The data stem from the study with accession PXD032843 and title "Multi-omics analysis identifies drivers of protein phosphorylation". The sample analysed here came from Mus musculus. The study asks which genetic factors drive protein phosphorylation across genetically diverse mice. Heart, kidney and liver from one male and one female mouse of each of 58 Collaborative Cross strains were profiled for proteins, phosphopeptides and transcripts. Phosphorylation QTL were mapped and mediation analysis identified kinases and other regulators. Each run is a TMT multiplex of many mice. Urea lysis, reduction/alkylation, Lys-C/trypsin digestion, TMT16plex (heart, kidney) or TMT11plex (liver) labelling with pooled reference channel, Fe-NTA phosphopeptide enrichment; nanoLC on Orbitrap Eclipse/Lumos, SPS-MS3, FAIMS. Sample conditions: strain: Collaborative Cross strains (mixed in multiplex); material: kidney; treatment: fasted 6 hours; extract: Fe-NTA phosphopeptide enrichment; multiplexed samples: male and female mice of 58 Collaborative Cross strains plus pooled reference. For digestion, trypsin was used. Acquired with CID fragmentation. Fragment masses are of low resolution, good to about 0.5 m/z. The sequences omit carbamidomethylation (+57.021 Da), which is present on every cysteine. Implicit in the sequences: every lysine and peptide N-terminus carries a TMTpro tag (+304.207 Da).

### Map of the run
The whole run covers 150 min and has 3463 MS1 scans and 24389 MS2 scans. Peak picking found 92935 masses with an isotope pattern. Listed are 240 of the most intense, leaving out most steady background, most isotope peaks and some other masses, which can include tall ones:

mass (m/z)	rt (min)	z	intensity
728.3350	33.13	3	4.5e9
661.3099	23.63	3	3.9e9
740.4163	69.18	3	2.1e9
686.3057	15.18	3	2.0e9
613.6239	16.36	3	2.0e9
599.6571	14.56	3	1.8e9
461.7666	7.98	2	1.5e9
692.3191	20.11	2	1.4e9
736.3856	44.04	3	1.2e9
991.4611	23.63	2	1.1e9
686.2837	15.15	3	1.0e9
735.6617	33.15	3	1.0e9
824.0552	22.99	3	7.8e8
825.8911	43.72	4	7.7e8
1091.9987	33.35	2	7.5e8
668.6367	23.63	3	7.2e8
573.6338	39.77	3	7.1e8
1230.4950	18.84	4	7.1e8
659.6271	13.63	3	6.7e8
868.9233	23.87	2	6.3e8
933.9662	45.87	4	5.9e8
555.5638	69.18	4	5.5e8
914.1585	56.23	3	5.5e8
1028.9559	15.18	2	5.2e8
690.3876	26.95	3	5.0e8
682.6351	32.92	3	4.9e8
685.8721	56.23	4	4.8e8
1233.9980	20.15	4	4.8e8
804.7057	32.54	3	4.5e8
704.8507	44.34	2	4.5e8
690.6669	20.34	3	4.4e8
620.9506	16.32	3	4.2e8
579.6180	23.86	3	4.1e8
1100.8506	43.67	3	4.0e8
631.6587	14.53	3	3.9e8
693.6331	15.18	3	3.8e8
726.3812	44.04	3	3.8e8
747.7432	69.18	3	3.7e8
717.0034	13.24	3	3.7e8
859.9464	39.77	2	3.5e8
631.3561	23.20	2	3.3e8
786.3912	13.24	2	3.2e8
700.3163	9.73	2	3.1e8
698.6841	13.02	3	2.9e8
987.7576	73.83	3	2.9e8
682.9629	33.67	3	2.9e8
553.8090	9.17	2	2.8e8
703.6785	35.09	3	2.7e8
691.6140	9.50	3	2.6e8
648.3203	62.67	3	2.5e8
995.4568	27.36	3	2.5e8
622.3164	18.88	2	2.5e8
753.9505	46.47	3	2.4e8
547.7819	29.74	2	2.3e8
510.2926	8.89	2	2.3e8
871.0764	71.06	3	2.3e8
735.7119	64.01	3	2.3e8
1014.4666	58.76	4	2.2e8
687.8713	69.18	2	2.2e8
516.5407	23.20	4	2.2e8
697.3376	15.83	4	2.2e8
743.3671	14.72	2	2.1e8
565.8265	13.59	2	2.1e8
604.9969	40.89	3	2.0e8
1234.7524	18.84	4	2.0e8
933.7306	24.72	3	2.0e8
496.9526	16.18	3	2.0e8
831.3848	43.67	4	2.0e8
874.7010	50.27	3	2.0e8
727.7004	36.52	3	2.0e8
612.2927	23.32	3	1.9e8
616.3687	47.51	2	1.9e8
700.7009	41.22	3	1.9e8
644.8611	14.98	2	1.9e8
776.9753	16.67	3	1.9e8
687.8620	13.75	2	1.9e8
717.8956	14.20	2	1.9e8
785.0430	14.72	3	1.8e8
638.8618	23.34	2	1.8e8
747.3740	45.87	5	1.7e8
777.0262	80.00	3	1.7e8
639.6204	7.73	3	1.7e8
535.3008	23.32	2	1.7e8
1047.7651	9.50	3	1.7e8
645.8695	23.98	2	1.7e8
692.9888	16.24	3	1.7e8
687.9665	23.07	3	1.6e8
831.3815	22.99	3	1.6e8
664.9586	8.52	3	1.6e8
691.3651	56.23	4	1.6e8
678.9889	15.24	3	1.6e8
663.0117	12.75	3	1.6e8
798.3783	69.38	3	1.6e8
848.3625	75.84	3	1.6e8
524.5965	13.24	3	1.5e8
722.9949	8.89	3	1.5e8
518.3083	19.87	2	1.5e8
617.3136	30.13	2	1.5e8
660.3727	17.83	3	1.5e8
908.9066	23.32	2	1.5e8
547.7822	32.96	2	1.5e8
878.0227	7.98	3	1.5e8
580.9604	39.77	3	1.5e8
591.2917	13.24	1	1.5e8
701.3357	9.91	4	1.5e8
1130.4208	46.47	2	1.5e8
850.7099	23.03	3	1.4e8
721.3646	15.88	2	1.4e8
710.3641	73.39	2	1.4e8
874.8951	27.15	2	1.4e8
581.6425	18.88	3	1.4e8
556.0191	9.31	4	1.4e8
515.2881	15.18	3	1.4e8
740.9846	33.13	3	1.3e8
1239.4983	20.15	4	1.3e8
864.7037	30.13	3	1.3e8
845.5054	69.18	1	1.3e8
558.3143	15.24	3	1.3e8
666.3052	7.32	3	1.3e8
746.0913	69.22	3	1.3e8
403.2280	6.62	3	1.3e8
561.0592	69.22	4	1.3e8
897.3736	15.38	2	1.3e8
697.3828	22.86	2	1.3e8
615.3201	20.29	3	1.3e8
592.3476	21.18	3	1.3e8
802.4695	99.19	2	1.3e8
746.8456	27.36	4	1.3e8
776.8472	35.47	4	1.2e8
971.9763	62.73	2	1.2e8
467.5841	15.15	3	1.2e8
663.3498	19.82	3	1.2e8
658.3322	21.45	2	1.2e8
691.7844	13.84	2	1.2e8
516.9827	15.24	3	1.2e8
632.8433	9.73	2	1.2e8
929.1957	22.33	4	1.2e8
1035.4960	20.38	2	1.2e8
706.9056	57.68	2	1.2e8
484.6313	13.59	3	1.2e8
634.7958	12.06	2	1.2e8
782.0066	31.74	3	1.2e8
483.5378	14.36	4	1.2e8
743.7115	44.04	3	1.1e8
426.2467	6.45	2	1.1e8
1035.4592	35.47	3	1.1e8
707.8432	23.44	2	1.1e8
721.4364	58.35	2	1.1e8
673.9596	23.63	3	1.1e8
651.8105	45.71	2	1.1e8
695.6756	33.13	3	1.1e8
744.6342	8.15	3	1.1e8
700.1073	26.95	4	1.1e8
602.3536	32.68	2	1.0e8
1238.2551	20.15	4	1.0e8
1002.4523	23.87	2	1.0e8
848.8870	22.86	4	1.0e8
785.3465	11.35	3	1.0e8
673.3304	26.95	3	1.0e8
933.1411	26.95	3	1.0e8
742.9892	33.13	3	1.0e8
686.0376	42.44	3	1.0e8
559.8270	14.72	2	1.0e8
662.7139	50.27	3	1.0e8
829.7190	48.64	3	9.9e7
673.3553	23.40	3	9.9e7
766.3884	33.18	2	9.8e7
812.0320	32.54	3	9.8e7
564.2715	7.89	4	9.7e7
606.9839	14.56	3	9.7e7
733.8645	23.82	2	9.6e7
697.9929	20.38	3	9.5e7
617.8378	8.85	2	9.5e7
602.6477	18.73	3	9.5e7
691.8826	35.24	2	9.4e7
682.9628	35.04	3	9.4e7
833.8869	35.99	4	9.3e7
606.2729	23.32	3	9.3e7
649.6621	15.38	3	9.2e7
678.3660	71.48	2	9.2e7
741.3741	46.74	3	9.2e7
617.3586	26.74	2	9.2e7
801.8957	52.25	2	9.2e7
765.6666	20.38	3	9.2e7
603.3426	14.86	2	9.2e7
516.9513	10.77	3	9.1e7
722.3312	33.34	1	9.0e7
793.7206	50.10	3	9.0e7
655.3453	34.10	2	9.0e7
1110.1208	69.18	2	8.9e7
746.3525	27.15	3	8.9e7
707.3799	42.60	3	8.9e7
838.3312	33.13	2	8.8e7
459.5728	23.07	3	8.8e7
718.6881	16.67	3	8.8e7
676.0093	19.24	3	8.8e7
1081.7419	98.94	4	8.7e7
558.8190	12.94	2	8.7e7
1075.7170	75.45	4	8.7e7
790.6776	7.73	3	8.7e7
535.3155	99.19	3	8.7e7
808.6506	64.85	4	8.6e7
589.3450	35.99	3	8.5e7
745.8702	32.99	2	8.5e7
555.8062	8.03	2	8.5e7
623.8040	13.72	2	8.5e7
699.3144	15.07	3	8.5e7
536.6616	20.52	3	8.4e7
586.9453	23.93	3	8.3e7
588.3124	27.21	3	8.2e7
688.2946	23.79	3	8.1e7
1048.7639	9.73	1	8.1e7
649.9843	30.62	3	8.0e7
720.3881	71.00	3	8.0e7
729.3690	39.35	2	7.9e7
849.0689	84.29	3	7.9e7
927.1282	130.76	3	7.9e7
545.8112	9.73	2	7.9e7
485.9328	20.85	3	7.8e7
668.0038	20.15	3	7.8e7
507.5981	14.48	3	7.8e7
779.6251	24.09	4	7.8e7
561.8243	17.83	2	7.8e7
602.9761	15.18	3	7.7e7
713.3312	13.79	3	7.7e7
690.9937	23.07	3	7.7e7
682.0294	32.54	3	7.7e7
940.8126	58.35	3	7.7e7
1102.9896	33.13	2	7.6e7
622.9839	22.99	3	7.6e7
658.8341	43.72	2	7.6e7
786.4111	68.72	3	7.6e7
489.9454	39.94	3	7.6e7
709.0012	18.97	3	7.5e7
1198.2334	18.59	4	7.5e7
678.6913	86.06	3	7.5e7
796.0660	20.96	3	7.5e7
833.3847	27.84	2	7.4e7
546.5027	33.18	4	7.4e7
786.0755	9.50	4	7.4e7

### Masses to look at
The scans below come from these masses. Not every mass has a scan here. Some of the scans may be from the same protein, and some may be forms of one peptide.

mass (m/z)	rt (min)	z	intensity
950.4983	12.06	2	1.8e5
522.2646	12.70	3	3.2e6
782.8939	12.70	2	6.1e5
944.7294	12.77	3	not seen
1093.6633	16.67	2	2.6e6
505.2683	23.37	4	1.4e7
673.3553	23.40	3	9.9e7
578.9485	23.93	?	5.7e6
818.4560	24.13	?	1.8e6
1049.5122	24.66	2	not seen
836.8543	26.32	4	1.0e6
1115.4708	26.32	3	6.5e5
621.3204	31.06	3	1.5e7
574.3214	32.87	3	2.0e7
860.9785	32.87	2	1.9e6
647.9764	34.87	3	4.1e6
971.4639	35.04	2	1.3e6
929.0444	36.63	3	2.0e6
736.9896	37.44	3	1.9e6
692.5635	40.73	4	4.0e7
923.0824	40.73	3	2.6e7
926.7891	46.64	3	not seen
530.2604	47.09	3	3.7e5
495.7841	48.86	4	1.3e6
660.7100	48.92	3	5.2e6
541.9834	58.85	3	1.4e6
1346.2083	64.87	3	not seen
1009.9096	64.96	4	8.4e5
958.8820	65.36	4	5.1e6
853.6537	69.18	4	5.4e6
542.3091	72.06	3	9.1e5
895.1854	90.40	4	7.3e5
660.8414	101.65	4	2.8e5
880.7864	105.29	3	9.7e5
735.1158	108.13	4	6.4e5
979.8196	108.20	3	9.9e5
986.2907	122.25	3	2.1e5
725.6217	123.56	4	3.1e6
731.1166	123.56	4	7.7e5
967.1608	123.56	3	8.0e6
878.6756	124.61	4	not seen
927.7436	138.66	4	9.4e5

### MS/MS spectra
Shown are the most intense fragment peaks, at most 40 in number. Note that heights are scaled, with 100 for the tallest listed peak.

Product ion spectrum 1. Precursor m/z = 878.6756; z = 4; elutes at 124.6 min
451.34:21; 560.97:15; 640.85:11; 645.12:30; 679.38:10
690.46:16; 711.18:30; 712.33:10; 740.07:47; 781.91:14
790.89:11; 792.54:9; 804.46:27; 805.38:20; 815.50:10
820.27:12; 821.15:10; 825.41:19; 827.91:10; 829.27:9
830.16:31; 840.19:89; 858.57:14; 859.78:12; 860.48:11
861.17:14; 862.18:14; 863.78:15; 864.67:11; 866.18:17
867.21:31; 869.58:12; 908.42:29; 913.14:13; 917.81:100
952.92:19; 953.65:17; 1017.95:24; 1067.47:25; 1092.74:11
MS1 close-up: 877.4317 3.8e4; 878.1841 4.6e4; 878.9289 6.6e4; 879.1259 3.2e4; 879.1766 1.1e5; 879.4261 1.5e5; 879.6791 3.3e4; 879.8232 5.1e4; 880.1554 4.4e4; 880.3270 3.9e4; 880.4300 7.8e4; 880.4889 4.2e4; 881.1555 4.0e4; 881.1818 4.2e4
Top hit: AS[+79.9663]PAPAQLCVVEAPSEPVEWTGAEESLFR
ID confidence: 0.90
Other contenders: none in contention
From: Histone-lysine N-methyltransferase EZH1 (Ezh1, P70351)
Peak annotations: {"b4": 711.18, "b4+i": 712.33, "b11^2": 740.07, "y14^2": 825.41, "y8": 908.42, "y16^2": 917.81, "y17^2": 952.92, "y18^2": 1017.95, "y19^2": 1067.47}

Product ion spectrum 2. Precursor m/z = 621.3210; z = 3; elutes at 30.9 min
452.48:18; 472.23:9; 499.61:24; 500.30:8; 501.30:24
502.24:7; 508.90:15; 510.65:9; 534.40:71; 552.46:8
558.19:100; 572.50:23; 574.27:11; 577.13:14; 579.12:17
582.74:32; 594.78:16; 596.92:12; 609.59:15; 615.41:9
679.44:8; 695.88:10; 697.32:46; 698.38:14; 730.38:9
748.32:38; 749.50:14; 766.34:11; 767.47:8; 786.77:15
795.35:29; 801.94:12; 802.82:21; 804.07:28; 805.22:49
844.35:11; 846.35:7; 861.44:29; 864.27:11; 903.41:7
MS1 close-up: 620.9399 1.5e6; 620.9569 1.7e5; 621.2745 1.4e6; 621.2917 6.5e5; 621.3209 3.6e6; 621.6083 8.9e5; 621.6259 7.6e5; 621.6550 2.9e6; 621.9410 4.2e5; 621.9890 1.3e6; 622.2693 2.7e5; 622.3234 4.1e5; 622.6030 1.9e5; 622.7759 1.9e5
Top hit: QSVELHS[+79.9663]PQSLPR
ID confidence: 0.99
Other contenders: none in contention
From: Aquaporin-2 (Aqp2, P56402)
Peak annotations: {"y4": 472.23, "y8^2": 501.30, "y9-H3PO4^2": 508.90, "b7-H3PO4^2": 534.40, "y9^2": 558.19, "b8-H3PO4^2": 582.74, "parent-H2O^3": 615.41, "y6-H2O": 679.44, "b9^2": 695.88, "y6": 697.32, "y6+i": 698.38, "b4-H2O or b10-H2O^2": 730.38, "b4": 748.32, "b4+i": 749.50, "y7-H3PO4": 766.34, "b12-H3PO4^2": 795.35, "b12^2 or b5-NH3": 844.35, "y7-H2O": 846.35, "b5": 861.44, "y7": 864.27, "y8-H3PO4": 903.41}

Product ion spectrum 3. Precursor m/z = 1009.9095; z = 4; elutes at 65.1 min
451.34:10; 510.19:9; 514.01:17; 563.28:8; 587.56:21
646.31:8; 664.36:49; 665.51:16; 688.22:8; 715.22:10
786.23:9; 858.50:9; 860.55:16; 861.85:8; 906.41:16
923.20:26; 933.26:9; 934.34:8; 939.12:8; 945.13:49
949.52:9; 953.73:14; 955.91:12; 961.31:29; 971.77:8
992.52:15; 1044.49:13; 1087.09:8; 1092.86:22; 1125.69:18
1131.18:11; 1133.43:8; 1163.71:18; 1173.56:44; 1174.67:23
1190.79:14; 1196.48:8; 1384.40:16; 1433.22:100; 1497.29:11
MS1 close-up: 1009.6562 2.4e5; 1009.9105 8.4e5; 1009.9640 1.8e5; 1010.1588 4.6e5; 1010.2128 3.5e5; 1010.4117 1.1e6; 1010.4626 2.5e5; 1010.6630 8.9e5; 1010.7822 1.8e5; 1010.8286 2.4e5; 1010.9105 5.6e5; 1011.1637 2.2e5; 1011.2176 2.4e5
Top hit: EETPPSVEPEEEEDTEDAGLDDWEAM[+15.9949]AS[+79.9663]DEER
ID confidence: 0.99
Other contenders: none in contention
From: Eukaryotic translation initiation factor 5B (Eif5b, Q05D44)
Peak annotations: {"b2": 563.28, "b3-H2O": 646.31, "b3": 664.36, "b3+i": 665.51, "y6-H3PO4": 688.22, "y5": 715.22, "y6": 786.23, "b5": 858.50, "y14^2": 860.55, "y8-H3PO4": 906.41, "y7": 933.26, "y16^2": 953.73, "b7": 1044.49, "y19^2": 1125.69, "y9": 1133.43, "b8": 1173.56, "b8+i": 1174.67, "y20^2": 1190.79, "y23^2": 1384.40, "y25^2": 1497.29}

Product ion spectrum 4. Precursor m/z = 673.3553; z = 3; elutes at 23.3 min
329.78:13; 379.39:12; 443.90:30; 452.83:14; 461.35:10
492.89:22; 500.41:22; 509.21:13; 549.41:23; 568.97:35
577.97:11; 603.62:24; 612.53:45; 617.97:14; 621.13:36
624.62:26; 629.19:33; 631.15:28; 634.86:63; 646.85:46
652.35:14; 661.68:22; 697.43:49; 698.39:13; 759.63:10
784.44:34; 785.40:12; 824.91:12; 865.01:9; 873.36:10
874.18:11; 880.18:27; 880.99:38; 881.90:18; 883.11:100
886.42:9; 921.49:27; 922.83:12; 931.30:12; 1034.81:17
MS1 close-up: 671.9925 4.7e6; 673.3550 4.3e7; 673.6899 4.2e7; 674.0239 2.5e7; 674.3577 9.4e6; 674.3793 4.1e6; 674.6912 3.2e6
Top hit: RQS[+79.9663]VELHSPQSLPR
ID confidence: 0.99
Other contenders: none in contention
From: Aquaporin-2 (Aqp2, P56402)
Peak annotations: {"b3-H3PO4^2": 329.78, "b5-H3PO4^2": 443.90, "b1 or y8^2": 461.35, "b5^2": 492.89, "b6-H3PO4^2": 500.41, "b6^2": 549.41, "b7-H3PO4^2": 568.97, "b8-H3PO4^2": 612.53, "b7^2": 617.97, "b8-H2O^2": 652.35, "b8^2": 661.68, "y6": 697.43, "y6+i": 698.39, "y7": 784.44, "y7+i": 785.40, "b12-H3PO4^2": 824.91, "b12-H2O^2": 865.01, "b12^2": 874.18, "b5-H3PO4": 886.42, "y8": 921.49, "b13^2": 922.83}

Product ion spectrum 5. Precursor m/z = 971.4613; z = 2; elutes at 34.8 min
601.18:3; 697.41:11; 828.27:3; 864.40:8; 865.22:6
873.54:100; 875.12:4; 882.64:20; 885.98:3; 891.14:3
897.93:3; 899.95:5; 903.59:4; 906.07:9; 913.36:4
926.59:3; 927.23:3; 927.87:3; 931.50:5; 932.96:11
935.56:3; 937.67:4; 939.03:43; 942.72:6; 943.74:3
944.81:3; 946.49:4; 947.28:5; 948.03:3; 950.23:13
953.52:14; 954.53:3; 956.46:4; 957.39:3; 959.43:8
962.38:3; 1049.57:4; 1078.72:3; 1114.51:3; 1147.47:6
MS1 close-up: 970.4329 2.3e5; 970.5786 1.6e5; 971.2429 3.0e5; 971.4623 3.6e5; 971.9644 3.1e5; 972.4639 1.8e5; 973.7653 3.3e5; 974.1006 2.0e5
Compared with scan 2, the neutral mass is about 79.97 Da heavier. The peaks in common include that scan's y6 and y7. Moved by the same mass: scan 2's b4 to 828.27.
Top hit: QS[+79.9663]VELHS[+79.9663]PQSLPR
ID confidence: 0.90
Other contenders: none in contention
From: Aquaporin-2 (Aqp2, P56402)
Peak annotations: {"b3-H3PO4": 601.18, "y6": 697.41, "b4": 828.27, "y7": 864.40, "y8-H3PO4": 903.59, "b6": 1078.72, "y9": 1114.51, "b7-H3PO4": 1147.47}

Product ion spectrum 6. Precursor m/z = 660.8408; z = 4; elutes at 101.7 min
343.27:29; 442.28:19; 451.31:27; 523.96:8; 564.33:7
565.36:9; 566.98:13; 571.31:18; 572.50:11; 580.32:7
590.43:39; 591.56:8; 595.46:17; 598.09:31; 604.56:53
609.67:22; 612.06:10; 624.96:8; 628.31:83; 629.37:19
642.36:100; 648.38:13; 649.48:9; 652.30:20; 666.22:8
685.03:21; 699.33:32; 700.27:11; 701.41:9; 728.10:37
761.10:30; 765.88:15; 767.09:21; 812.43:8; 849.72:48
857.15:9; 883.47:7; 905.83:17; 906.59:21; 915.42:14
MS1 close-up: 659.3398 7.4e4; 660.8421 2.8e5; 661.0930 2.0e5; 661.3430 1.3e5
Top hit: TALPTSGS[+79.9663]STGELELLAGEVPAR
ID confidence: 0.25
Other contenders: TALPTSGSS[+79.9663]TGELELLAGEVPAR (confidence 0.25); TALPTS[+79.9663]GSSTGELELLAGEVPAR (confidence 0.20); TALPTSGSST[+79.9663]GELELLAGEVPAR (confidence 0.10)
From: Epsin-1 (Epn1, Q80VP1), if the peptide is right
Peak annotations, taking the likeliest candidate: {"y3": 343.27, "y4": 442.28, "y5": 571.31, "b3": 590.43, "b3+i": 591.56, "y6": 628.31, "y6+i": 629.37, "y7": 699.33, "y7+i": 700.27, "y14^2": 728.10, "y8": 812.43, "y17^2": 883.47}

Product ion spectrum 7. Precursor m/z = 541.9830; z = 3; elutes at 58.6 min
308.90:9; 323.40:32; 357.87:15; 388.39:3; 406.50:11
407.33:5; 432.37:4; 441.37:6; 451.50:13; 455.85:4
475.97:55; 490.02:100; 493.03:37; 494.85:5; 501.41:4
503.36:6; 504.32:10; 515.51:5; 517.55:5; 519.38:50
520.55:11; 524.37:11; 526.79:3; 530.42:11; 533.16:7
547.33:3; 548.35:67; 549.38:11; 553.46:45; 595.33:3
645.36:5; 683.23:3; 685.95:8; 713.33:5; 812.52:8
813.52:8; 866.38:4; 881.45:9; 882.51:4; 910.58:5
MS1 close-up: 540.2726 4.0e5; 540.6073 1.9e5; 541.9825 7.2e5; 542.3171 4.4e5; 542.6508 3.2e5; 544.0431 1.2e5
Top hit: TLPPVS[+79.9663]PPK
ID confidence: 0.99
Other contenders: none in contention
From: Eukaryotic translation initiation factor 4 gamma 1 (Eif4g1, Q6NZJ6)
Peak annotations: {"b3^2": 308.90, "y3^2": 323.40, "b6-H3PO4^2": 441.37, "y1": 451.50, "y6-H3PO4^2": 455.85, "b7-H3PO4^2 or b6^2": 490.02, "b2-H2O": 501.41, "y7-H3PO4^2": 504.32, "b2": 519.38, "b2+i": 520.55, "y2": 548.35, "y2+i": 549.38, "y7^2": 553.46, "y3": 645.36, "b4": 713.33, "y5-H3PO4": 813.52, "b6-H3PO4": 881.45, "b6-H3PO4+i": 882.51, "y6-H3PO4": 910.58}

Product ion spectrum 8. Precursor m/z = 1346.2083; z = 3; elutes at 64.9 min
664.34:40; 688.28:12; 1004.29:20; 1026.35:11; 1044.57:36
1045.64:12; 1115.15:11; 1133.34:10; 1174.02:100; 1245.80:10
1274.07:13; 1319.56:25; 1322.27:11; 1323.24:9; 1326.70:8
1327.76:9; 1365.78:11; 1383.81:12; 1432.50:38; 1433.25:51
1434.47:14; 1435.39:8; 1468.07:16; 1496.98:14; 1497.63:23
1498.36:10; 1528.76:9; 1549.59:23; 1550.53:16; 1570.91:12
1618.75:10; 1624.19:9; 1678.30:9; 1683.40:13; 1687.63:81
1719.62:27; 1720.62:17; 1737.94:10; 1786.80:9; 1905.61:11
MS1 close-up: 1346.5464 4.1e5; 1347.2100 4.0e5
Same neutral mass as scan 3, in a different charge state and at about the same time. Shared peaks include that scan's b3, b7, y9 and y25^2.
Top hit: EETPPSVEPEEEEDTEDAGLDDWEAM[+15.9949]AS[+79.9663]DEER
ID confidence: 0.99
Other contenders: none in contention
From: Eukaryotic translation initiation factor 5B (Eif5b, Q05D44)
Peak annotations: {"b3": 664.34, "y6-H3PO4": 688.28, "y8": 1004.29, "b7": 1044.57, "b7+i": 1045.64, "b17-H2O^2": 1115.15, "y9": 1133.34, "y10 or y22^2": 1319.56, "y24-H3PO4^2 or y23^2": 1383.81, "y24^2": 1432.50, "y11": 1434.47, "y11+i": 1435.39, "y25^2": 1496.98, "b11": 1528.76, "y12": 1549.59, "y12+i": 1550.53, "y29-H2O^2": 1678.30, "y29^2": 1687.63, "y14": 1719.62, "y14+i": 1720.62, "y30^2": 1737.94, "b13": 1786.80, "y16": 1905.61}

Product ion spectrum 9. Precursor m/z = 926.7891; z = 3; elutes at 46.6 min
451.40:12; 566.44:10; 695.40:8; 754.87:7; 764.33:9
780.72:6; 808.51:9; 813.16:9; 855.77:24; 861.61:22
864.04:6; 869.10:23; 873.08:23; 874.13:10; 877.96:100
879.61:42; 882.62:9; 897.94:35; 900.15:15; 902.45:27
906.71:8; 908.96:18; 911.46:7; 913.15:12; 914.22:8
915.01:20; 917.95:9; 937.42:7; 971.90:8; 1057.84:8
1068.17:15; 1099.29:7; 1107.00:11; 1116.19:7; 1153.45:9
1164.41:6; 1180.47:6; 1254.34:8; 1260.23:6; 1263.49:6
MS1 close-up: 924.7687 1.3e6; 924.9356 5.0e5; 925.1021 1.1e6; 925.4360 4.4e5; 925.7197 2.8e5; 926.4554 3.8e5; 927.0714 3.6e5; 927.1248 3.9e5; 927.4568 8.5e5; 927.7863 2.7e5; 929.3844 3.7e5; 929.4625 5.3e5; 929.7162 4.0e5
Top hit: KTS[+79.9663]FDENDSEELEDK
ID confidence: 0.60
Other contenders: KT[+79.9663]SFDENDSEELEDK (confidence 0.20); KTSFDENDS[+79.9663]EELEDK (confidence 0.10)
From: Eukaryotic translation initiation factor 5B (Eif5b, Q05D44)
Peak annotations, taking the likeliest candidate: {"y1": 451.40, "y2": 566.44, "y3": 695.40, "b8-H3PO4^2": 764.33, "y4": 808.51, "b13^2": 1107.00, "y7": 1153.45, "b14^2": 1164.41}

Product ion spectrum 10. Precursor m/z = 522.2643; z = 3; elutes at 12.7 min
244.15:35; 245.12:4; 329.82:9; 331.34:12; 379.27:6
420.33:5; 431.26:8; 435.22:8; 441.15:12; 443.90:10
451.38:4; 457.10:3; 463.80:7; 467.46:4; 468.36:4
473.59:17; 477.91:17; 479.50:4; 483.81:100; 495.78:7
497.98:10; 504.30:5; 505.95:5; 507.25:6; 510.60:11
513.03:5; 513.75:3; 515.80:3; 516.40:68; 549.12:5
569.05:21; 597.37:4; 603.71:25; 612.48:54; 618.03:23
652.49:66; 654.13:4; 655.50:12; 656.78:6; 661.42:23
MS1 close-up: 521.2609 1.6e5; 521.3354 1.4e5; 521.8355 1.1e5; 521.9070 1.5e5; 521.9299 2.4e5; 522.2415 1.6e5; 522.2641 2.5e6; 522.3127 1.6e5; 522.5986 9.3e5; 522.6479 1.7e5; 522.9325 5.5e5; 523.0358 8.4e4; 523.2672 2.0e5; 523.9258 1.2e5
Against scan 4, this peptide measures about 453.27 Da lighter. Shared peaks include scan 4's b7^2 and b8^2. Shifted by that mass: that scan's y6 to 244.15 (y2 here), y7 to 331.34 (y3 here).
Top hit: RQS[+79.9663]VELHSPQ
ID confidence: 0.99
Other contenders: none in contention
From: Aquaporin-2 (Aqp2, P56402)
Peak annotations: {"y2": 244.15, "b3-H3PO4^2": 329.82, "y3": 331.34, "b5-H3PO4^2": 443.90, "b5-H2O^2": 483.81, "parent-H2O^3": 516.40, "b7-H3PO4^2": 569.05, "b8-H3PO4^2": 612.48, "b7^2": 618.03, "b8-H2O^2": 652.49, "b8^2": 661.42}

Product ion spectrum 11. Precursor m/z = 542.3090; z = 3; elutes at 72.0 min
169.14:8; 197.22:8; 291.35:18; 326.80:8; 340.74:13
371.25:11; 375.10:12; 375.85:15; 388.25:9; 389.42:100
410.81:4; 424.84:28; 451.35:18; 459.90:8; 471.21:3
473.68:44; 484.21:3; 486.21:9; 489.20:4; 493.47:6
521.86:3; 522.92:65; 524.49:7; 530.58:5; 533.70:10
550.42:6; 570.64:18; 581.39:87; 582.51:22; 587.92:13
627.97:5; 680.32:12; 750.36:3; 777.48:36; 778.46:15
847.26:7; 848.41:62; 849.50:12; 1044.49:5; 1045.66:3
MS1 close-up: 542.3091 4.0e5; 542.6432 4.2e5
Top hit: T[+79.9663]PPPAPVPIPVR
ID confidence: 0.99
Other contenders: none in contention
From: Transcription initiation factor TFIID subunit 3 (Taf3, Q5HZG4)
Peak annotations: {"y5^2": 291.35, "y6^2": 340.74, "y3": 371.25, "b5-H3PO4^2": 375.85, "y7^2": 389.42, "y8^2 or b5^2": 424.84, "y4": 484.21, "b1": 486.21, "y10^2": 521.86, "b7^2": 522.92, "y11^2": 570.64, "y5": 581.39, "y5+i": 582.51, "b3": 680.32, "b5-H3PO4": 750.36, "y7": 777.48, "y7+i": 778.46, "b5": 848.41, "b5+i": 849.50, "b7": 1044.49, "b7+i": 1045.66}

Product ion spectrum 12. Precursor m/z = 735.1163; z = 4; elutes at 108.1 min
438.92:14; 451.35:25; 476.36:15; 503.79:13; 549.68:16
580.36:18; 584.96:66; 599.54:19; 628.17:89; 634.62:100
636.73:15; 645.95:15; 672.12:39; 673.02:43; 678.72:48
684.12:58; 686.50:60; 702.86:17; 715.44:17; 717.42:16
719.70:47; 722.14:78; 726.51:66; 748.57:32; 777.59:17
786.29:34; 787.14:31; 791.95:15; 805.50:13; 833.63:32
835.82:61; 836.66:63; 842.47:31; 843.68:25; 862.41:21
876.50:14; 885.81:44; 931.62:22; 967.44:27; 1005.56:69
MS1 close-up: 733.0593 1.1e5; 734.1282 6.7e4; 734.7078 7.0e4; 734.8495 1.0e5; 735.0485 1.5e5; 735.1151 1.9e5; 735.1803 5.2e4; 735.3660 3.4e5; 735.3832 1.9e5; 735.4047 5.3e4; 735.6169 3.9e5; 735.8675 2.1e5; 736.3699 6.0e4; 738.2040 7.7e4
Top hit: WGEAGAEYVVESTGVFTTM[+15.9949]EK and a sodium ion in place of a proton (+21.982 Da), position not fixed by the fragments
ID confidence: 0.90
Other contenders: none in contention
From: Glyceraldehyde-3-phosphate dehydrogenase (Gapdh, P16858)
Peak annotations: {"b6^2": 438.92, "y1": 451.35, "y5^2": 476.36, "y7^2": 599.54, "b10^2": 684.12, "y10^2": 722.14, "b11^2 or b4": 748.57, "y11-H2O^2 or a5": 777.59, "y11^2": 786.29, "b12^2": 791.95, "b5": 805.50, "b13-H2O^2": 833.63, "y12^2": 835.82, "b13^2": 842.47, "b6": 876.50, "y13^2": 885.81, "y14^2": 967.44, "b7": 1005.56}

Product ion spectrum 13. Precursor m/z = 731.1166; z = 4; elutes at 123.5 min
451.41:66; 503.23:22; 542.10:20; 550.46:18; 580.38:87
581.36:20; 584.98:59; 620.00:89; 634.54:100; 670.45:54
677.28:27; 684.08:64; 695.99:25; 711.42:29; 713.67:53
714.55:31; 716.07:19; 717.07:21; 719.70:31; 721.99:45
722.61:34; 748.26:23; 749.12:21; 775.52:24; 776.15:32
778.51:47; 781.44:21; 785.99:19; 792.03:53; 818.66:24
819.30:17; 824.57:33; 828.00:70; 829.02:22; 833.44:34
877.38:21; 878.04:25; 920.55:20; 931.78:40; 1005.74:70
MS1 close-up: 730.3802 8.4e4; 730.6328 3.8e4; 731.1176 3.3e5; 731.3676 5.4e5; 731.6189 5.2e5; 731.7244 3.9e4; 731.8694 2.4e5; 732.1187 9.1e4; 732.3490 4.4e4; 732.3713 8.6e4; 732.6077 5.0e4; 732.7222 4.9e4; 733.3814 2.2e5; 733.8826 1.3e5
Top hit: unknown

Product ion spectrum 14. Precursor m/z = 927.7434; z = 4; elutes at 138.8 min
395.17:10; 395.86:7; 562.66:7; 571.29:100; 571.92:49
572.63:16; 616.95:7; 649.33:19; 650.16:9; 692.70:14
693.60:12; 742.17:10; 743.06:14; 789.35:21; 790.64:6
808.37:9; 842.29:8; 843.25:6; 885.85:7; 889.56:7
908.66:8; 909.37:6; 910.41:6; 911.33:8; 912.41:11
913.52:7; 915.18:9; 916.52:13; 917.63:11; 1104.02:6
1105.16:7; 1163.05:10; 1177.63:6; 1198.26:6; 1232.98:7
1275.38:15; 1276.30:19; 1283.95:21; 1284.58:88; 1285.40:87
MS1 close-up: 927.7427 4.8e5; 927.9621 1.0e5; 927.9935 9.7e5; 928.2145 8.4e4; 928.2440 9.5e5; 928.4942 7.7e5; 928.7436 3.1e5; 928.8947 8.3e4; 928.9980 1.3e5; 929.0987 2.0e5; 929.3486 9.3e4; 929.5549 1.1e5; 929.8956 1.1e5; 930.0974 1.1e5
Top hit: T[+79.9663]PESFLGPNAALVDLDSLVSRPGPTPPGSK
ID confidence: 0.25
Other contenders: TPES[+79.9663]FLGPNAALVDLDSLVSRPGPTPPGSK (confidence 0.20); TPESFLGPNAALVDLDS[+79.9663]LVSRPGPTPPGSK (confidence 0.10)
From: Epsin-1 (Epn1, Q80VP1), if the peptide is right
Peak annotations, taking the likeliest candidate: {"y5^2": 395.17, "y9^2": 571.29, "y10^2": 649.33, "y4 or y11^2": 692.70, "y5": 789.35, "b18-H2O^2": 1104.02, "b19^2": 1163.05, "b21-H2O^2": 1275.38, "b21^2": 1284.58}

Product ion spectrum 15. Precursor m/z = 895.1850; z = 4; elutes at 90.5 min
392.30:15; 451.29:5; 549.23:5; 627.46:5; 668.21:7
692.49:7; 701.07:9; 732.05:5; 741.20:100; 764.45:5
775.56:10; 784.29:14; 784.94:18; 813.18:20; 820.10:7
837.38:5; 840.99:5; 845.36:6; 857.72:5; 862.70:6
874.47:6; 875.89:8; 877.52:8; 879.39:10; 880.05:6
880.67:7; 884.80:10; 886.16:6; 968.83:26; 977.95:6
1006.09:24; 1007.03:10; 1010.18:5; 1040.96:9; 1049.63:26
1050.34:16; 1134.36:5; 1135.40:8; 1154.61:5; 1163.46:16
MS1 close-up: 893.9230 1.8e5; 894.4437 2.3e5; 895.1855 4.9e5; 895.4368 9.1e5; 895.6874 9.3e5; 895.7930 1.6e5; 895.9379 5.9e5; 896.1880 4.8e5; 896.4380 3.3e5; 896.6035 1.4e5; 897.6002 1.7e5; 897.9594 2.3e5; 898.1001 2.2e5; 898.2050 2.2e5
Top hit: SPGAFDMSGVGGSLAESVGSPPPAAT[+79.9663]PTPTPPTR
ID confidence: 0.30
Other contenders: SPGAFDMSGVGGSLAESVGSPPPAATPT[+79.9663]PTPPTR (confidence 0.30); SPGAFDMSGVGGSLAESVGSPPPAATPTPT[+79.9663]PPTR (confidence 0.20); SPGAFDMSGVGGSLAESVGSPPPAATPTPTPPT[+79.9663]R (confidence 0.05)
From: Epsin-1 (Epn1, Q80VP1)
Peak annotations, taking the likeliest candidate: {"b1": 392.30, "y6": 668.21, "y14^2": 741.20, "b5": 764.45, "y15^2 or b14^2": 784.29, "y16^2 or y17-H3PO4^2": 813.18, "y17^2": 862.70, "b6": 879.39, "b18-H2O^2 or b18-NH3^2": 968.83, "y20^2 or b19^2": 1006.09, "b20-H2O^2 or b20-NH3^2": 1040.96, "b20^2": 1049.63, "y23^2": 1134.36, "y24^2 or y25-H3PO4^2": 1163.46}

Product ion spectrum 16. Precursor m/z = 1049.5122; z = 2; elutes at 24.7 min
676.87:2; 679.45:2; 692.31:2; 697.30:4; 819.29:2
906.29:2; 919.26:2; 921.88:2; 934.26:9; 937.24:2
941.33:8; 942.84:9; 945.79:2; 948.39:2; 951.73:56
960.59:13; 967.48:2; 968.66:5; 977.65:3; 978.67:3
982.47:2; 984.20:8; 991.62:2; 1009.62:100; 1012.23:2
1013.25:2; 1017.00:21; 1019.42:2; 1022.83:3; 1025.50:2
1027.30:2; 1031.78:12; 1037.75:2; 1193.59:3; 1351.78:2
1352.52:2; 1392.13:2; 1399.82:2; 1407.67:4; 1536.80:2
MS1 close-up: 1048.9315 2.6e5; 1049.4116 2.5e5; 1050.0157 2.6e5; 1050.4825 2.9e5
Top hit: RQS[+79.9663]VELHS[+79.9663]PQSLPR
ID confidence: 0.45
Other contenders: RQS[+79.9663]VELHSPQS[+79.9663]LPR (confidence 0.10)
From: Aquaporin-2 (Aqp2, P56402), if the peptide is right
Peak annotations, taking the likeliest candidate: {"y6": 697.30, "b5-NH3": 967.48, "b5 or y8-NH3": 984.20}

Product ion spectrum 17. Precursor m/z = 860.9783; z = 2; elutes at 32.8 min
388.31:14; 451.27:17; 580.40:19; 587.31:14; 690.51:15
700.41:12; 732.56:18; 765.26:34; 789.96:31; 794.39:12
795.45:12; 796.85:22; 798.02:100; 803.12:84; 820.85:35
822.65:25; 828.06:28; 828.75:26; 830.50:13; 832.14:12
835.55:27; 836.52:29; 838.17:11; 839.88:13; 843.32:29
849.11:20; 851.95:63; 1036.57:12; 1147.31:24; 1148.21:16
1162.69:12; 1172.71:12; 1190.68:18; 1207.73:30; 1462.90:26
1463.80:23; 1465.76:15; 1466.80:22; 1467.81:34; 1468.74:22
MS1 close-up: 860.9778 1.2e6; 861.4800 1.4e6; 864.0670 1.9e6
Top hit: RGS[+79.9663]LTLEEK
ID confidence: 0.98
Other contenders: none in contention
From: SCY1-like protein 2 (Scyl2, Q8CFE4)
Peak annotations: {"y1": 451.27, "y2": 580.40, "b3-H3PO4": 587.31, "b4-H3PO4": 700.41, "y4": 822.65, "parent-H2O^2": 851.95, "y6": 1036.57, "y8-H3PO4": 1162.69, "b8-H3PO4": 1172.71}

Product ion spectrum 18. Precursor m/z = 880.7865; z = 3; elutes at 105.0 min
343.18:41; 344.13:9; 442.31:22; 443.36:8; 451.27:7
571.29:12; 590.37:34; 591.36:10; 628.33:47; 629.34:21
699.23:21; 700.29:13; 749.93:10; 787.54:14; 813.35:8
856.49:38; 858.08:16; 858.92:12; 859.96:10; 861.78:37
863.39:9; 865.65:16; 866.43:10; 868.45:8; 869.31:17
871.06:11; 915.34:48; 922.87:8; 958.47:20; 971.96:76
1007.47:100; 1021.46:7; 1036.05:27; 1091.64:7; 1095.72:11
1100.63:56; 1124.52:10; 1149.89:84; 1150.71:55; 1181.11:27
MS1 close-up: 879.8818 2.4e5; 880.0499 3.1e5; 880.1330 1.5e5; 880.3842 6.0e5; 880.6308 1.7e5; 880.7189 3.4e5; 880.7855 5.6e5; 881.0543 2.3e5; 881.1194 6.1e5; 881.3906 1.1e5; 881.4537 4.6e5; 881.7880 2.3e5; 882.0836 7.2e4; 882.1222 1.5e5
Top hit: TALPTS[+79.9663]GSSTGELELLAGEVPAR
ID confidence: 0.25
Other contenders: TALPTSGSS[+79.9663]TGELELLAGEVPAR (confidence 0.20); TALPTSGS[+79.9663]STGELELLAGEVPAR (confidence 0.20); TALPT[+79.9663]SGSSTGELELLAGEVPAR (confidence 0.15)
From: Epsin-1 (Epn1, Q80VP1), if the peptide is right
Peak annotations, taking the likeliest candidate: {"y3": 343.18, "y4": 442.31, "y4+i": 443.36, "y5": 571.29, "b3": 590.37, "b3+i": 591.36, "y6": 628.33, "y6+i": 629.34, "y7": 699.23, "b15^2": 915.34, "b16-H3PO4^2": 922.87, "b17-H3PO4^2": 958.47, "b16^2": 971.96, "b17^2": 1007.47, "b20^2": 1149.89}

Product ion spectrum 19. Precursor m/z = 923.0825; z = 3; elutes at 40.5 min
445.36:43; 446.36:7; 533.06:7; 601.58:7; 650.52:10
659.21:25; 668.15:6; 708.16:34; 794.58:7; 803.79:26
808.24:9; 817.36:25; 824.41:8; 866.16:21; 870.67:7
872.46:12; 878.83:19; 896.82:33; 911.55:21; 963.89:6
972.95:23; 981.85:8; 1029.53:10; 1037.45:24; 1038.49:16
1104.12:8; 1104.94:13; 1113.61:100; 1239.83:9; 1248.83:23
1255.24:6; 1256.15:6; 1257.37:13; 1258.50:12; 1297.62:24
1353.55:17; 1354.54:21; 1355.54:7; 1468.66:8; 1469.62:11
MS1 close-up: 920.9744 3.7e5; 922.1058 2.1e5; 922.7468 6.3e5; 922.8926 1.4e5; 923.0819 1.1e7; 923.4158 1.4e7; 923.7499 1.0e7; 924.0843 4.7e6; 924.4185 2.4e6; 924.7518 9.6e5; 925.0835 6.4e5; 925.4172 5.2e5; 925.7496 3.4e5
Top hit: AS[+79.9663]PALGSGHHDGSGDSLEMSSLDR
ID confidence: 0.90
Other contenders: none in contention
From: Mitochondrial import receptor subunit TOM70 (Tomm70, Q9CZW5)
Peak annotations: {"b2-H3PO4": 445.36, "b2-H3PO4+i": 446.36, "b9-H3PO4^2": 533.06, "b10-H3PO4^2": 601.58, "b10^2": 650.52, "b11-H3PO4^2": 659.21, "y13-H2O^2": 668.15, "y6": 708.16, "y15^2": 803.79, "b14^2": 808.24, "b15-H3PO4^2": 817.36, "b5": 824.41, "b15^2": 866.16, "b7-H3PO4": 870.67, "b18-H3PO4^2": 981.85, "y9": 1037.45, "y9+i": 1038.49, "y22-H2O^2": 1104.12, "b22^2": 1239.83, "y13": 1353.55, "y14": 1468.66}

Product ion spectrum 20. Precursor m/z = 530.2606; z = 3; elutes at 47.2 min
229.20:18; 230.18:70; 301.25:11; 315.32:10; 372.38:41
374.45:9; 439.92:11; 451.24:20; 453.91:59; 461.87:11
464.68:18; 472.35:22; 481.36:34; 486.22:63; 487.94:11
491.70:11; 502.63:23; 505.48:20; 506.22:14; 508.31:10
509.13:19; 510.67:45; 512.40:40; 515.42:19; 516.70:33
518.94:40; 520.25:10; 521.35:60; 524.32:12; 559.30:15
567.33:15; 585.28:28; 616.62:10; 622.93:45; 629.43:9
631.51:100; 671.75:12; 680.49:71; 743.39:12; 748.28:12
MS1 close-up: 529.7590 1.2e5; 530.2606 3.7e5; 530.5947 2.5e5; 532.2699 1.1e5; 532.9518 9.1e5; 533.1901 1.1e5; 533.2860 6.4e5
Top hit: AAS[+79.9663]LNYLNQPN
ID confidence: 0.90
Other contenders: none in contention
From: Kinesin light chain 4 (Klc4, Q9DBS5)
Peak annotations: {"y2": 230.18, "b5-H3PO4^2": 372.38, "b6-H3PO4^2": 453.91, "y4": 472.35, "b7-H3PO4^2": 510.67, "parent-H2O^3": 524.32, "b7^2": 559.30, "b8-H3PO4^2": 567.33, "y5": 585.28, "b8^2": 616.62, "b4-H3PO4": 629.43, "b9-H3PO4^2": 631.51, "b9^2": 680.49, "b5-H3PO4": 743.39, "y6": 748.28}

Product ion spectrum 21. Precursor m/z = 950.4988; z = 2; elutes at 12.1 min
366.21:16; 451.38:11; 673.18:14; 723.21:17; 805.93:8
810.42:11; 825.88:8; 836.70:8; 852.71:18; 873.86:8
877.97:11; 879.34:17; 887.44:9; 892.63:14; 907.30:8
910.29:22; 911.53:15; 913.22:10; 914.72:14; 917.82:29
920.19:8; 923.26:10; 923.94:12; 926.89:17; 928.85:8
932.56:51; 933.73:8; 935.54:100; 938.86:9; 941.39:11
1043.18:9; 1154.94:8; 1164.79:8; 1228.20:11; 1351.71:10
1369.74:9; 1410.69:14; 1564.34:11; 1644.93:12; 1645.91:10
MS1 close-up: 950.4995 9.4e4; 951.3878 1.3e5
Top hit: GEKS[+79.9663]DEDK
ID confidence: 0.55
Other contenders: none in contention
From: Mitochondrial import receptor subunit TOM70 (Tomm70, Q9CZW5), if the peptide is right
Peak annotations: {"y1": 451.38, "y4": 810.42, "y5-H3PO4": 879.34, "parent-H2O^2": 941.39, "b7-H3PO4": 1351.71}

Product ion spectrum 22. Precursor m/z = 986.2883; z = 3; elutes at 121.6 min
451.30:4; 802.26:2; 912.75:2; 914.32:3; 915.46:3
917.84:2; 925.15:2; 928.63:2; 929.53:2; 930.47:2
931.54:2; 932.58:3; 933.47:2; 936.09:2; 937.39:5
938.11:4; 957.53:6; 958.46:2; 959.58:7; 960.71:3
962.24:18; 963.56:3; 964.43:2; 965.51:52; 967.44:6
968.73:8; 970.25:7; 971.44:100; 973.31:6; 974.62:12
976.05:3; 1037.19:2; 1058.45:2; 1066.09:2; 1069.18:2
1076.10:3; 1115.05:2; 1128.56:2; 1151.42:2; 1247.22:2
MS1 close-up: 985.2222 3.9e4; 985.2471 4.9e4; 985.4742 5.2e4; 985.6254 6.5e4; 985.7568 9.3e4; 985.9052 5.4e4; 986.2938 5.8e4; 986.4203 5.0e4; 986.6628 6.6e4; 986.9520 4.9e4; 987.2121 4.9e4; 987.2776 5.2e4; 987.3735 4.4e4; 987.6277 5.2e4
Top hit: not identified

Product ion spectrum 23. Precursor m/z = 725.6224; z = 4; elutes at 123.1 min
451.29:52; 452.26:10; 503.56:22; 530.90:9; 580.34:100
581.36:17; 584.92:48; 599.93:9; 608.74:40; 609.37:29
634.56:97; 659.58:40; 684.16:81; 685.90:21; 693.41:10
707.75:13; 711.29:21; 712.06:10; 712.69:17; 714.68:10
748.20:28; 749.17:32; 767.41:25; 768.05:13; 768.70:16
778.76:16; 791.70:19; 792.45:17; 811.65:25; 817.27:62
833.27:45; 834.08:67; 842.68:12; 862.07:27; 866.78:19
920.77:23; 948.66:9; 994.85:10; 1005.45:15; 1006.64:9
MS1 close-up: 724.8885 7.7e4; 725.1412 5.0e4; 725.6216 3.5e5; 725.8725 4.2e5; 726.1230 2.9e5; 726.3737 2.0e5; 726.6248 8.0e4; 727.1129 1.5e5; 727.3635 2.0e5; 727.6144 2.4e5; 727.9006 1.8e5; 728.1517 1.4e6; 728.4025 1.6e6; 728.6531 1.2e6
Against scan 12, the neutral mass is about 37.98 Da lighter. The peaks in common include that scan's b7, b10^2, b12^2, b13^2 and y1. Moved by the same mass, divided by the ion's charge: that scan's y11^2 to 767.41, y12^2 to 817.27, y13^2 to 866.78.
Top hit: WGEAGAEYVVESTGVFTTMEK
ID confidence: 0.99
Other contenders: none in contention
From: Glyceraldehyde-3-phosphate dehydrogenase (Gapdh, P16858)
Peak annotations: {"y1": 451.29, "y1+i": 452.26, "y6^2": 530.90, "y2": 580.34, "y2+i": 581.36, "y8^2": 608.74, "y9^2": 659.58, "b10^2": 684.16, "y3": 711.29, "b4 or b11^2": 748.20, "y11^2": 767.41, "b12^2": 791.70, "y12^2": 817.27, "b13-H2O^2": 833.27, "b13^2": 842.68, "b14-H2O^2": 862.07, "y13^2": 866.78, "b15^2": 920.77, "b7": 1005.45, "b7+i": 1006.64}

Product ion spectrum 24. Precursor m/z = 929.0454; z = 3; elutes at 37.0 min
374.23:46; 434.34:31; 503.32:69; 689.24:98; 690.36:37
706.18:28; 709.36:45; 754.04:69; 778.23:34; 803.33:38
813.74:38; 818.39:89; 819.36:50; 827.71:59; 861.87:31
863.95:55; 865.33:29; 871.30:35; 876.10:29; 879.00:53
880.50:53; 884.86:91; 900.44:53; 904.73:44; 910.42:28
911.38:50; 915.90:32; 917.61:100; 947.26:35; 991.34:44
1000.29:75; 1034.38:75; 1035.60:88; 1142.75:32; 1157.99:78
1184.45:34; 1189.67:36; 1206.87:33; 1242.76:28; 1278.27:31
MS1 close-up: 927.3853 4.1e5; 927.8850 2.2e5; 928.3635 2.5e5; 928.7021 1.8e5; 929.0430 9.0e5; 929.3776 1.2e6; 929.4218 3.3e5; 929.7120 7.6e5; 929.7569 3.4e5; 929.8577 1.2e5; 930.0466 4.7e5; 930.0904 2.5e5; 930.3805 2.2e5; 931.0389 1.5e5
Top hit: ETQDSGS[+79.9663]GNDDGGFSEEWEAQR
ID confidence: 0.70
Other contenders: ETQDS[+79.9663]GSGNDDGGFSEEWEAQR (confidence 0.20); ETQDSGSGNDDGGFS[+79.9663]EEWEAQR (confidence 0.05)
From: Presenilin-1 (Psen1, P49769)
Peak annotations, taking the likeliest candidate: {"y3": 374.23, "b1": 434.34, "y4": 503.32, "y5": 689.24, "y5+i": 690.36, "y12^2": 706.18, "b13-H3PO4^2": 754.04, "b4": 778.23, "y6": 818.39, "y6+i": 819.36, "b5": 865.33, "b14^2": 876.10, "y7": 947.26, "y8": 1034.38, "b19^2": 1206.87}

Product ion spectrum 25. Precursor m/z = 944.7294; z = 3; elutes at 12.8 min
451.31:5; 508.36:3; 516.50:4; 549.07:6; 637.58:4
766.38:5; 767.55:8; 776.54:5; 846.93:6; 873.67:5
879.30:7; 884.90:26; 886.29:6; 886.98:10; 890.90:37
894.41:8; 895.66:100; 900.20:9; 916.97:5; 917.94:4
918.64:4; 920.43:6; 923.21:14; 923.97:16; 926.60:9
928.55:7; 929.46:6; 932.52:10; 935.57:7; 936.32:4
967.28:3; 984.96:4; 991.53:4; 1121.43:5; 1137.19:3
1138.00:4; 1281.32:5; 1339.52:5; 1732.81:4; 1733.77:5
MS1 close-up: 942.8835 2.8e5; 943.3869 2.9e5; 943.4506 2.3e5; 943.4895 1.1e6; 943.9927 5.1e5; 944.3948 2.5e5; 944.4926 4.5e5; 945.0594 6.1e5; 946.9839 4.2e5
Top hit: SS[+79.9663]YEGDEEEEM[+15.9949]DHQEEGK
ID confidence: 0.50
Other contenders: S[+79.9663]SYEGDEEEEM[+15.9949]DHQEEGK (confidence 0.40)
From: Ubiquitin carboxyl-terminal hydrolase 4 (Usp4, P35123)
Peak annotations, taking the likeliest candidate: {"y1": 451.31, "y2": 508.36, "y6^2": 516.50, "y3": 637.58, "y4": 766.38, "y10-H2O^2": 767.55, "y10^2": 776.54, "y5": 894.41, "b14-H3PO4^2": 984.96, "y14^2": 991.53, "b8": 1281.32}

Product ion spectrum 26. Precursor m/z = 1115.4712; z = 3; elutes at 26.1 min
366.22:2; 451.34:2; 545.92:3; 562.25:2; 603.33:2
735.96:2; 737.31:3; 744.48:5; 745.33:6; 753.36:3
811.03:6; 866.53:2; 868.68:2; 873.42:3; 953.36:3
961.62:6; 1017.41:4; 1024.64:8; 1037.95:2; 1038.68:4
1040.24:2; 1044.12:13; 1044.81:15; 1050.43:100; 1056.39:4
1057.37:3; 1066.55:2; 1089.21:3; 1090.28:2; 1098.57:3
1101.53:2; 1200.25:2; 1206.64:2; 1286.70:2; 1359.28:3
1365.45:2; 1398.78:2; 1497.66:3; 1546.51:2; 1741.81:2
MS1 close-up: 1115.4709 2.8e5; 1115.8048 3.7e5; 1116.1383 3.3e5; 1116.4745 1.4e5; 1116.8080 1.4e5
Top hit: EQLS[+79.9663]EVEGS[+79.9663]GEDDQGDDHSESAQK
ID confidence: 0.99
Other contenders: none in contention
From: Ubiquitin carboxyl-terminal hydrolase 4 (Usp4, P35123)
Peak annotations: {"y1": 451.34, "y7^2": 545.92, "b2": 562.25, "y4": 737.31, "y12^2": 811.03, "y13^2": 868.68, "b5-H3PO4": 873.42, "y15^2": 961.62, "y17-H3PO4^2": 1024.64, "y16^2": 1044.81, "y18-H3PO4^2": 1089.21, "b7-H3PO4": 1101.53, "y21-H3PO4^2": 1286.70}

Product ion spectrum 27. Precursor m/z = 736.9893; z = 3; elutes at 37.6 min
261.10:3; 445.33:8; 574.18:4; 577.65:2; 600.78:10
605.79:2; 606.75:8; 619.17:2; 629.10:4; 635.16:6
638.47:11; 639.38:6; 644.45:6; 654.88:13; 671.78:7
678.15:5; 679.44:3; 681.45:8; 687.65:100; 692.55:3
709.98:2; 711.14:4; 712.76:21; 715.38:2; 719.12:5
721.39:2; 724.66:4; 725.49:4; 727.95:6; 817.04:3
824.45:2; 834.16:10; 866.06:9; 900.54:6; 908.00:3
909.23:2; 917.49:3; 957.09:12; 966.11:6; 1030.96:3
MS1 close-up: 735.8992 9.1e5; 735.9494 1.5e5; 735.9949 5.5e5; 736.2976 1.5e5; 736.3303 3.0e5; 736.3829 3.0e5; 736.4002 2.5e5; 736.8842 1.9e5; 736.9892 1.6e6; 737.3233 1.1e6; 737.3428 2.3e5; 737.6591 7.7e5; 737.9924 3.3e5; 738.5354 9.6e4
Top hit: AS[+79.9663]PALGSGHHDGSGDSLEM
ID confidence: 0.75
Other contenders: none in contention
From: Mitochondrial import receptor subunit TOM70 (Tomm70, Q9CZW5), if the peptide is right
Peak annotations: {"y2-H2O": 261.10, "b2-H3PO4": 445.33, "b17-H2O^3": 638.47, "b18-H3PO4^3": 654.88, "b18-H2O^3": 681.45, "b18^3 or b12-H3PO4^2": 687.65, "b15-H3PO4^2": 817.04, "b5": 824.45, "y17^2": 834.16, "b15^2": 866.06, "b17-H2O^2": 957.09, "b17^2": 966.11}

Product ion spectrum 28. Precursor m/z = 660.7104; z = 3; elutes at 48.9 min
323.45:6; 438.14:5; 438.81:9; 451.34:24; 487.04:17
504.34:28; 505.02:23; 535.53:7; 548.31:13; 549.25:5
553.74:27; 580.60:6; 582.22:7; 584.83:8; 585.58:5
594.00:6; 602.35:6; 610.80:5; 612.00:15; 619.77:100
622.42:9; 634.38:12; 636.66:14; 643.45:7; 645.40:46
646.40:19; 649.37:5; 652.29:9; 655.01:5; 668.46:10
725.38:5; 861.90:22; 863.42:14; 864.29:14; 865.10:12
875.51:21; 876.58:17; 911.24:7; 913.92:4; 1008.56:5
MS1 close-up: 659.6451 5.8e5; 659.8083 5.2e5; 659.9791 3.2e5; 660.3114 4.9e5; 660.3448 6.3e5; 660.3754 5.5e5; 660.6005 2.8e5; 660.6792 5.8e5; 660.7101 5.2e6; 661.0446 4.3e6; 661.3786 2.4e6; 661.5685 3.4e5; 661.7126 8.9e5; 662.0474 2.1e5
Compared with scan 7, the neutral mass is about 356.18 Da heavier. Recurring here: that scan's y1, y2, y3 and y7^2. Moved by the same mass, divided by the ion's charge: scan 7's b2 to 875.51 (b5 here), b3^2 to 487.04 (b6^2 here).
Top hit: REATLPPVS[+79.9663]PPK
ID confidence: 0.99
Other contenders: none in contention
From: Eukaryotic translation initiation factor 4 gamma 1 (Eif4g1, Q6NZJ6)
Peak annotations: {"y1": 451.34, "b6^2": 487.04, "y7-H3PO4^2": 504.34, "y6^2": 505.02, "b7^2": 535.53, "y2": 548.31, "y2+i": 549.25, "y7^2": 553.74, "b8^2": 584.83, "b9-H3PO4^2": 619.77, "b3-H2O": 643.45, "y3": 645.40, "y3+i": 646.40, "b9^2": 668.46, "b5": 875.51, "y6": 1008.56}

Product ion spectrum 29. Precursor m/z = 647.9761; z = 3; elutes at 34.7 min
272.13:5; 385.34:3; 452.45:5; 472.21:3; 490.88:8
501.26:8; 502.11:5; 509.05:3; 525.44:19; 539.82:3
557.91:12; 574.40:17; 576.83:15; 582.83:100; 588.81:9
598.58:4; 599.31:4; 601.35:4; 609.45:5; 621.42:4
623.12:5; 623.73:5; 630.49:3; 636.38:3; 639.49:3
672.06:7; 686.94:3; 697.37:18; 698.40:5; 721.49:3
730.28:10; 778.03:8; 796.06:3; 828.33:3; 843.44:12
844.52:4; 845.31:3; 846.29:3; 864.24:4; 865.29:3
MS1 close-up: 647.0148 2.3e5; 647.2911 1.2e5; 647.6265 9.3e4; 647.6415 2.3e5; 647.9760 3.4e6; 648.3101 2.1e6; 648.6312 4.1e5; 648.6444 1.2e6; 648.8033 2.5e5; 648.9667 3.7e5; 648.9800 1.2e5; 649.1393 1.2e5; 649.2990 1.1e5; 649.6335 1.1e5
Against scan 2, this peptide measures about 79.97 Da heavier. The peaks in common include scan 2's y4, y6, y8^2 and y9^2. Moved by the same mass: that scan's b4 to 828.33.
Top hit: QS[+79.9663]VELHS[+79.9663]PQSLPR
ID confidence: 0.99
Other contenders: none in contention
From: Aquaporin-2 (Aqp2, P56402)
Peak annotations: {"y2": 272.13, "y3": 385.34, "y8-H3PO4^2": 452.45, "y4": 472.21, "b6-H3PO4^2": 490.88, "y8^2": 501.26, "b6^2": 539.82, "y9^2": 557.91, "b7-H3PO4^2": 574.40, "b3-H3PO4": 601.35, "b9-H3PO4^2": 686.94, "y6": 697.37, "y6+i": 698.40, "b10-H3PO4^2 or b4-H3PO4": 730.28, "b4": 828.33, "b5-H3PO4": 843.44, "b5-H3PO4+i": 844.52}

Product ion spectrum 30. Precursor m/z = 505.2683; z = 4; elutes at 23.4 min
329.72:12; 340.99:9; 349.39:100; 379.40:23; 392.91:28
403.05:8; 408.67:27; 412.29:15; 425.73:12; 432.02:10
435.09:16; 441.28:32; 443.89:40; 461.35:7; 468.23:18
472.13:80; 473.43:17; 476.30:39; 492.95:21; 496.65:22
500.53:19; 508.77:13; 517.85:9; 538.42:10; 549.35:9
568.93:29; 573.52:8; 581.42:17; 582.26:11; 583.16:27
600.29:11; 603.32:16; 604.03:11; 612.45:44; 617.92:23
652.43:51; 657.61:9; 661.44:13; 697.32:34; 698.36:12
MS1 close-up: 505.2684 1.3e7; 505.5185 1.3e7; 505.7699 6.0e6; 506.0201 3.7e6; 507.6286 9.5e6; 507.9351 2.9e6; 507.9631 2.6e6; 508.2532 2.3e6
The same neutral mass as scan 4, in a different charge state and at about the same time. Shared peaks include scan 4's b5^2, b6^2, b7^2 and y6.
Top hit: RQS[+79.9663]VELHSPQSLPR
ID confidence: 0.99
Other contenders: none in contention
From: Aquaporin-2 (Aqp2, P56402)
Peak annotations: {"b3-H3PO4^2": 329.72, "y6^2": 349.39, "y7^2": 392.91, "b8^3 or b9-H3PO4^3": 441.28, "b5-H3PO4^2": 443.89, "y4": 472.13, "b5^2": 492.95, "b6-H3PO4^2": 500.53, "y9^2": 517.85, "b6^2": 549.35, "b7-H3PO4^2": 568.93, "y10-H2O^2": 573.52, "y5": 600.29, "b8-H3PO4^2": 612.45, "b7^2": 617.92, "b8-H2O^2": 652.43, "y6": 697.32, "y6+i": 698.36}

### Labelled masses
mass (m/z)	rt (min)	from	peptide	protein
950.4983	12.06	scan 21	GEKS[+79.9663]DEDK (uncertain)	Tomm70, if the peptide is right
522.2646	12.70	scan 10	RQS[+79.9663]VELHSPQ	Aqp2
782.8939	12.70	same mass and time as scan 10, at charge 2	RQS[+79.9663]VELHSPQ	Aqp2
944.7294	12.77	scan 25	SS[+79.9663]YEGDEEEEM[+15.9949]DHQEEGK (site uncertain)	Usp4
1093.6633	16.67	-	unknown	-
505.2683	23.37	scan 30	RQS[+79.9663]VELHSPQSLPR	Aqp2
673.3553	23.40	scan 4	RQS[+79.9663]VELHSPQSLPR	Aqp2
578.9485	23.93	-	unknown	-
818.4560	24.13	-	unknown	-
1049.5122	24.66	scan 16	RQS[+79.9663]VELHS[+79.9663]PQSLPR (only a guess)	Aqp2, if the peptide is right
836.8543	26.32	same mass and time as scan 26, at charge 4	EQLS[+79.9663]EVEGS[+79.9663]GEDDQGDDHSESAQK	Usp4
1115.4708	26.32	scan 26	EQLS[+79.9663]EVEGS[+79.9663]GEDDQGDDHSESAQK	Usp4
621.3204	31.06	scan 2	QSVELHS[+79.9663]PQSLPR	Aqp2
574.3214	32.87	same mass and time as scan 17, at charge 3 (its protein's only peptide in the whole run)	RGS[+79.9663]LTLEEK	Scyl2 (rests on one peptide)
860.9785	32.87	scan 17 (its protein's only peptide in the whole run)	RGS[+79.9663]LTLEEK	Scyl2 (rests on one peptide)
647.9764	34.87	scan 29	QS[+79.9663]VELHS[+79.9663]PQSLPR	Aqp2
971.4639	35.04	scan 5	QS[+79.9663]VELHS[+79.9663]PQSLPR	Aqp2
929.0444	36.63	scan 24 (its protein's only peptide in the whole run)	ETQDSGS[+79.9663]GNDDGGFSEEWEAQR (site uncertain)	Psen1 (rests on one peptide)
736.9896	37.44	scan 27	AS[+79.9663]PALGSGHHDGSGDSLEM (uncertain)	Tomm70, if the peptide is right
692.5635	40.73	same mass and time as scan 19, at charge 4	AS[+79.9663]PALGSGHHDGSGDSLEMSSLDR	Tomm70
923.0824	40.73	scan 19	AS[+79.9663]PALGSGHHDGSGDSLEMSSLDR	Tomm70
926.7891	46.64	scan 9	KTS[+79.9663]FDENDSEELEDK (site uncertain)	Eif5b
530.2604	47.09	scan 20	AAS[+79.9663]LNYLNQPN	Klc4
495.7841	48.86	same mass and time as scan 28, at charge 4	REATLPPVS[+79.9663]PPK	Eif4g1
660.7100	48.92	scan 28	REATLPPVS[+79.9663]PPK	Eif4g1
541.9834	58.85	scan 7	TLPPVS[+79.9663]PPK	Eif4g1
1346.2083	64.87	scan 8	EETPPSVEPEEEEDTEDAGLDDWEAM[+15.9949]AS[+79.9663]DEER	Eif5b
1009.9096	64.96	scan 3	EETPPSVEPEEEEDTEDAGLDDWEAM[+15.9949]AS[+79.9663]DEER	Eif5b
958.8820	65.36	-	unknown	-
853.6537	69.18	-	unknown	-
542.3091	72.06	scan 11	T[+79.9663]PPPAPVPIPVR	Taf3
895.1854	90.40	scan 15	SPGAFDMSGVGGSLAESVGSPPPAAT[+79.9663]PTPTPPTR (site uncertain)	Epn1
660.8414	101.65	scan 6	TALPTSGS[+79.9663]STGELELLAGEVPAR (only a guess)	Epn1, if the peptide is right
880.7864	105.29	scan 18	TALPTS[+79.9663]GSSTGELELLAGEVPAR (only a guess)	Epn1, if the peptide is right
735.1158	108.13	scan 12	WGEAGAEYVVESTGVFTTM[+15.9949]EK with a sodium ion in place of a proton (+21.982 Da); the site is not settled	Gapdh
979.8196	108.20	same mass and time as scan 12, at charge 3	WGEAGAEYVVESTGVFTTM[+15.9949]EK and a sodium ion in place of a proton (+21.982 Da), position not fixed by the fragments	Gapdh
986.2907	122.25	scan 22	unknown	-
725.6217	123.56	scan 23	WGEAGAEYVVESTGVFTTMEK	Gapdh
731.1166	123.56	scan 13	unknown	-
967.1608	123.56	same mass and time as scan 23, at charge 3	WGEAGAEYVVESTGVFTTMEK	Gapdh
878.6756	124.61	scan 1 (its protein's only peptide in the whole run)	AS[+79.9663]PAPAQLCVVEAPSEPVEWTGAEESLFR	Ezh1 (rests on one peptide)
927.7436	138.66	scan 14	T[+79.9663]PESFLGPNAALVDLDSLVSRPGPTPPGSK (only a guess)	Epn1, if the peptide is right

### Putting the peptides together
- Scans 2, 4, 5, 10, 29 and 30: 3 peptides of Aquaporin-2 (Aqp2, P56402). These scans cover residues 254-267 of its 271 residues. Scan 16 may belong here too.
- Scans 3, 8 and 9: 2 peptides of Eukaryotic translation initiation factor 5B (Eif5b, Q05D44). These scans cover residues 106-120 and 483-514 of its 1216 residues.
- Scans 7 and 28: 2 peptides of Eukaryotic translation initiation factor 4 gamma 1 (Eif4g1, Q6NZJ6). These scans cover residues 1223-1234 of its 1600 residues.
- Scans 25 and 26: 2 peptides of Ubiquitin carboxyl-terminal hydrolase 4 (Usp4, P35123). These scans cover residues 654-695 of its 962 residues.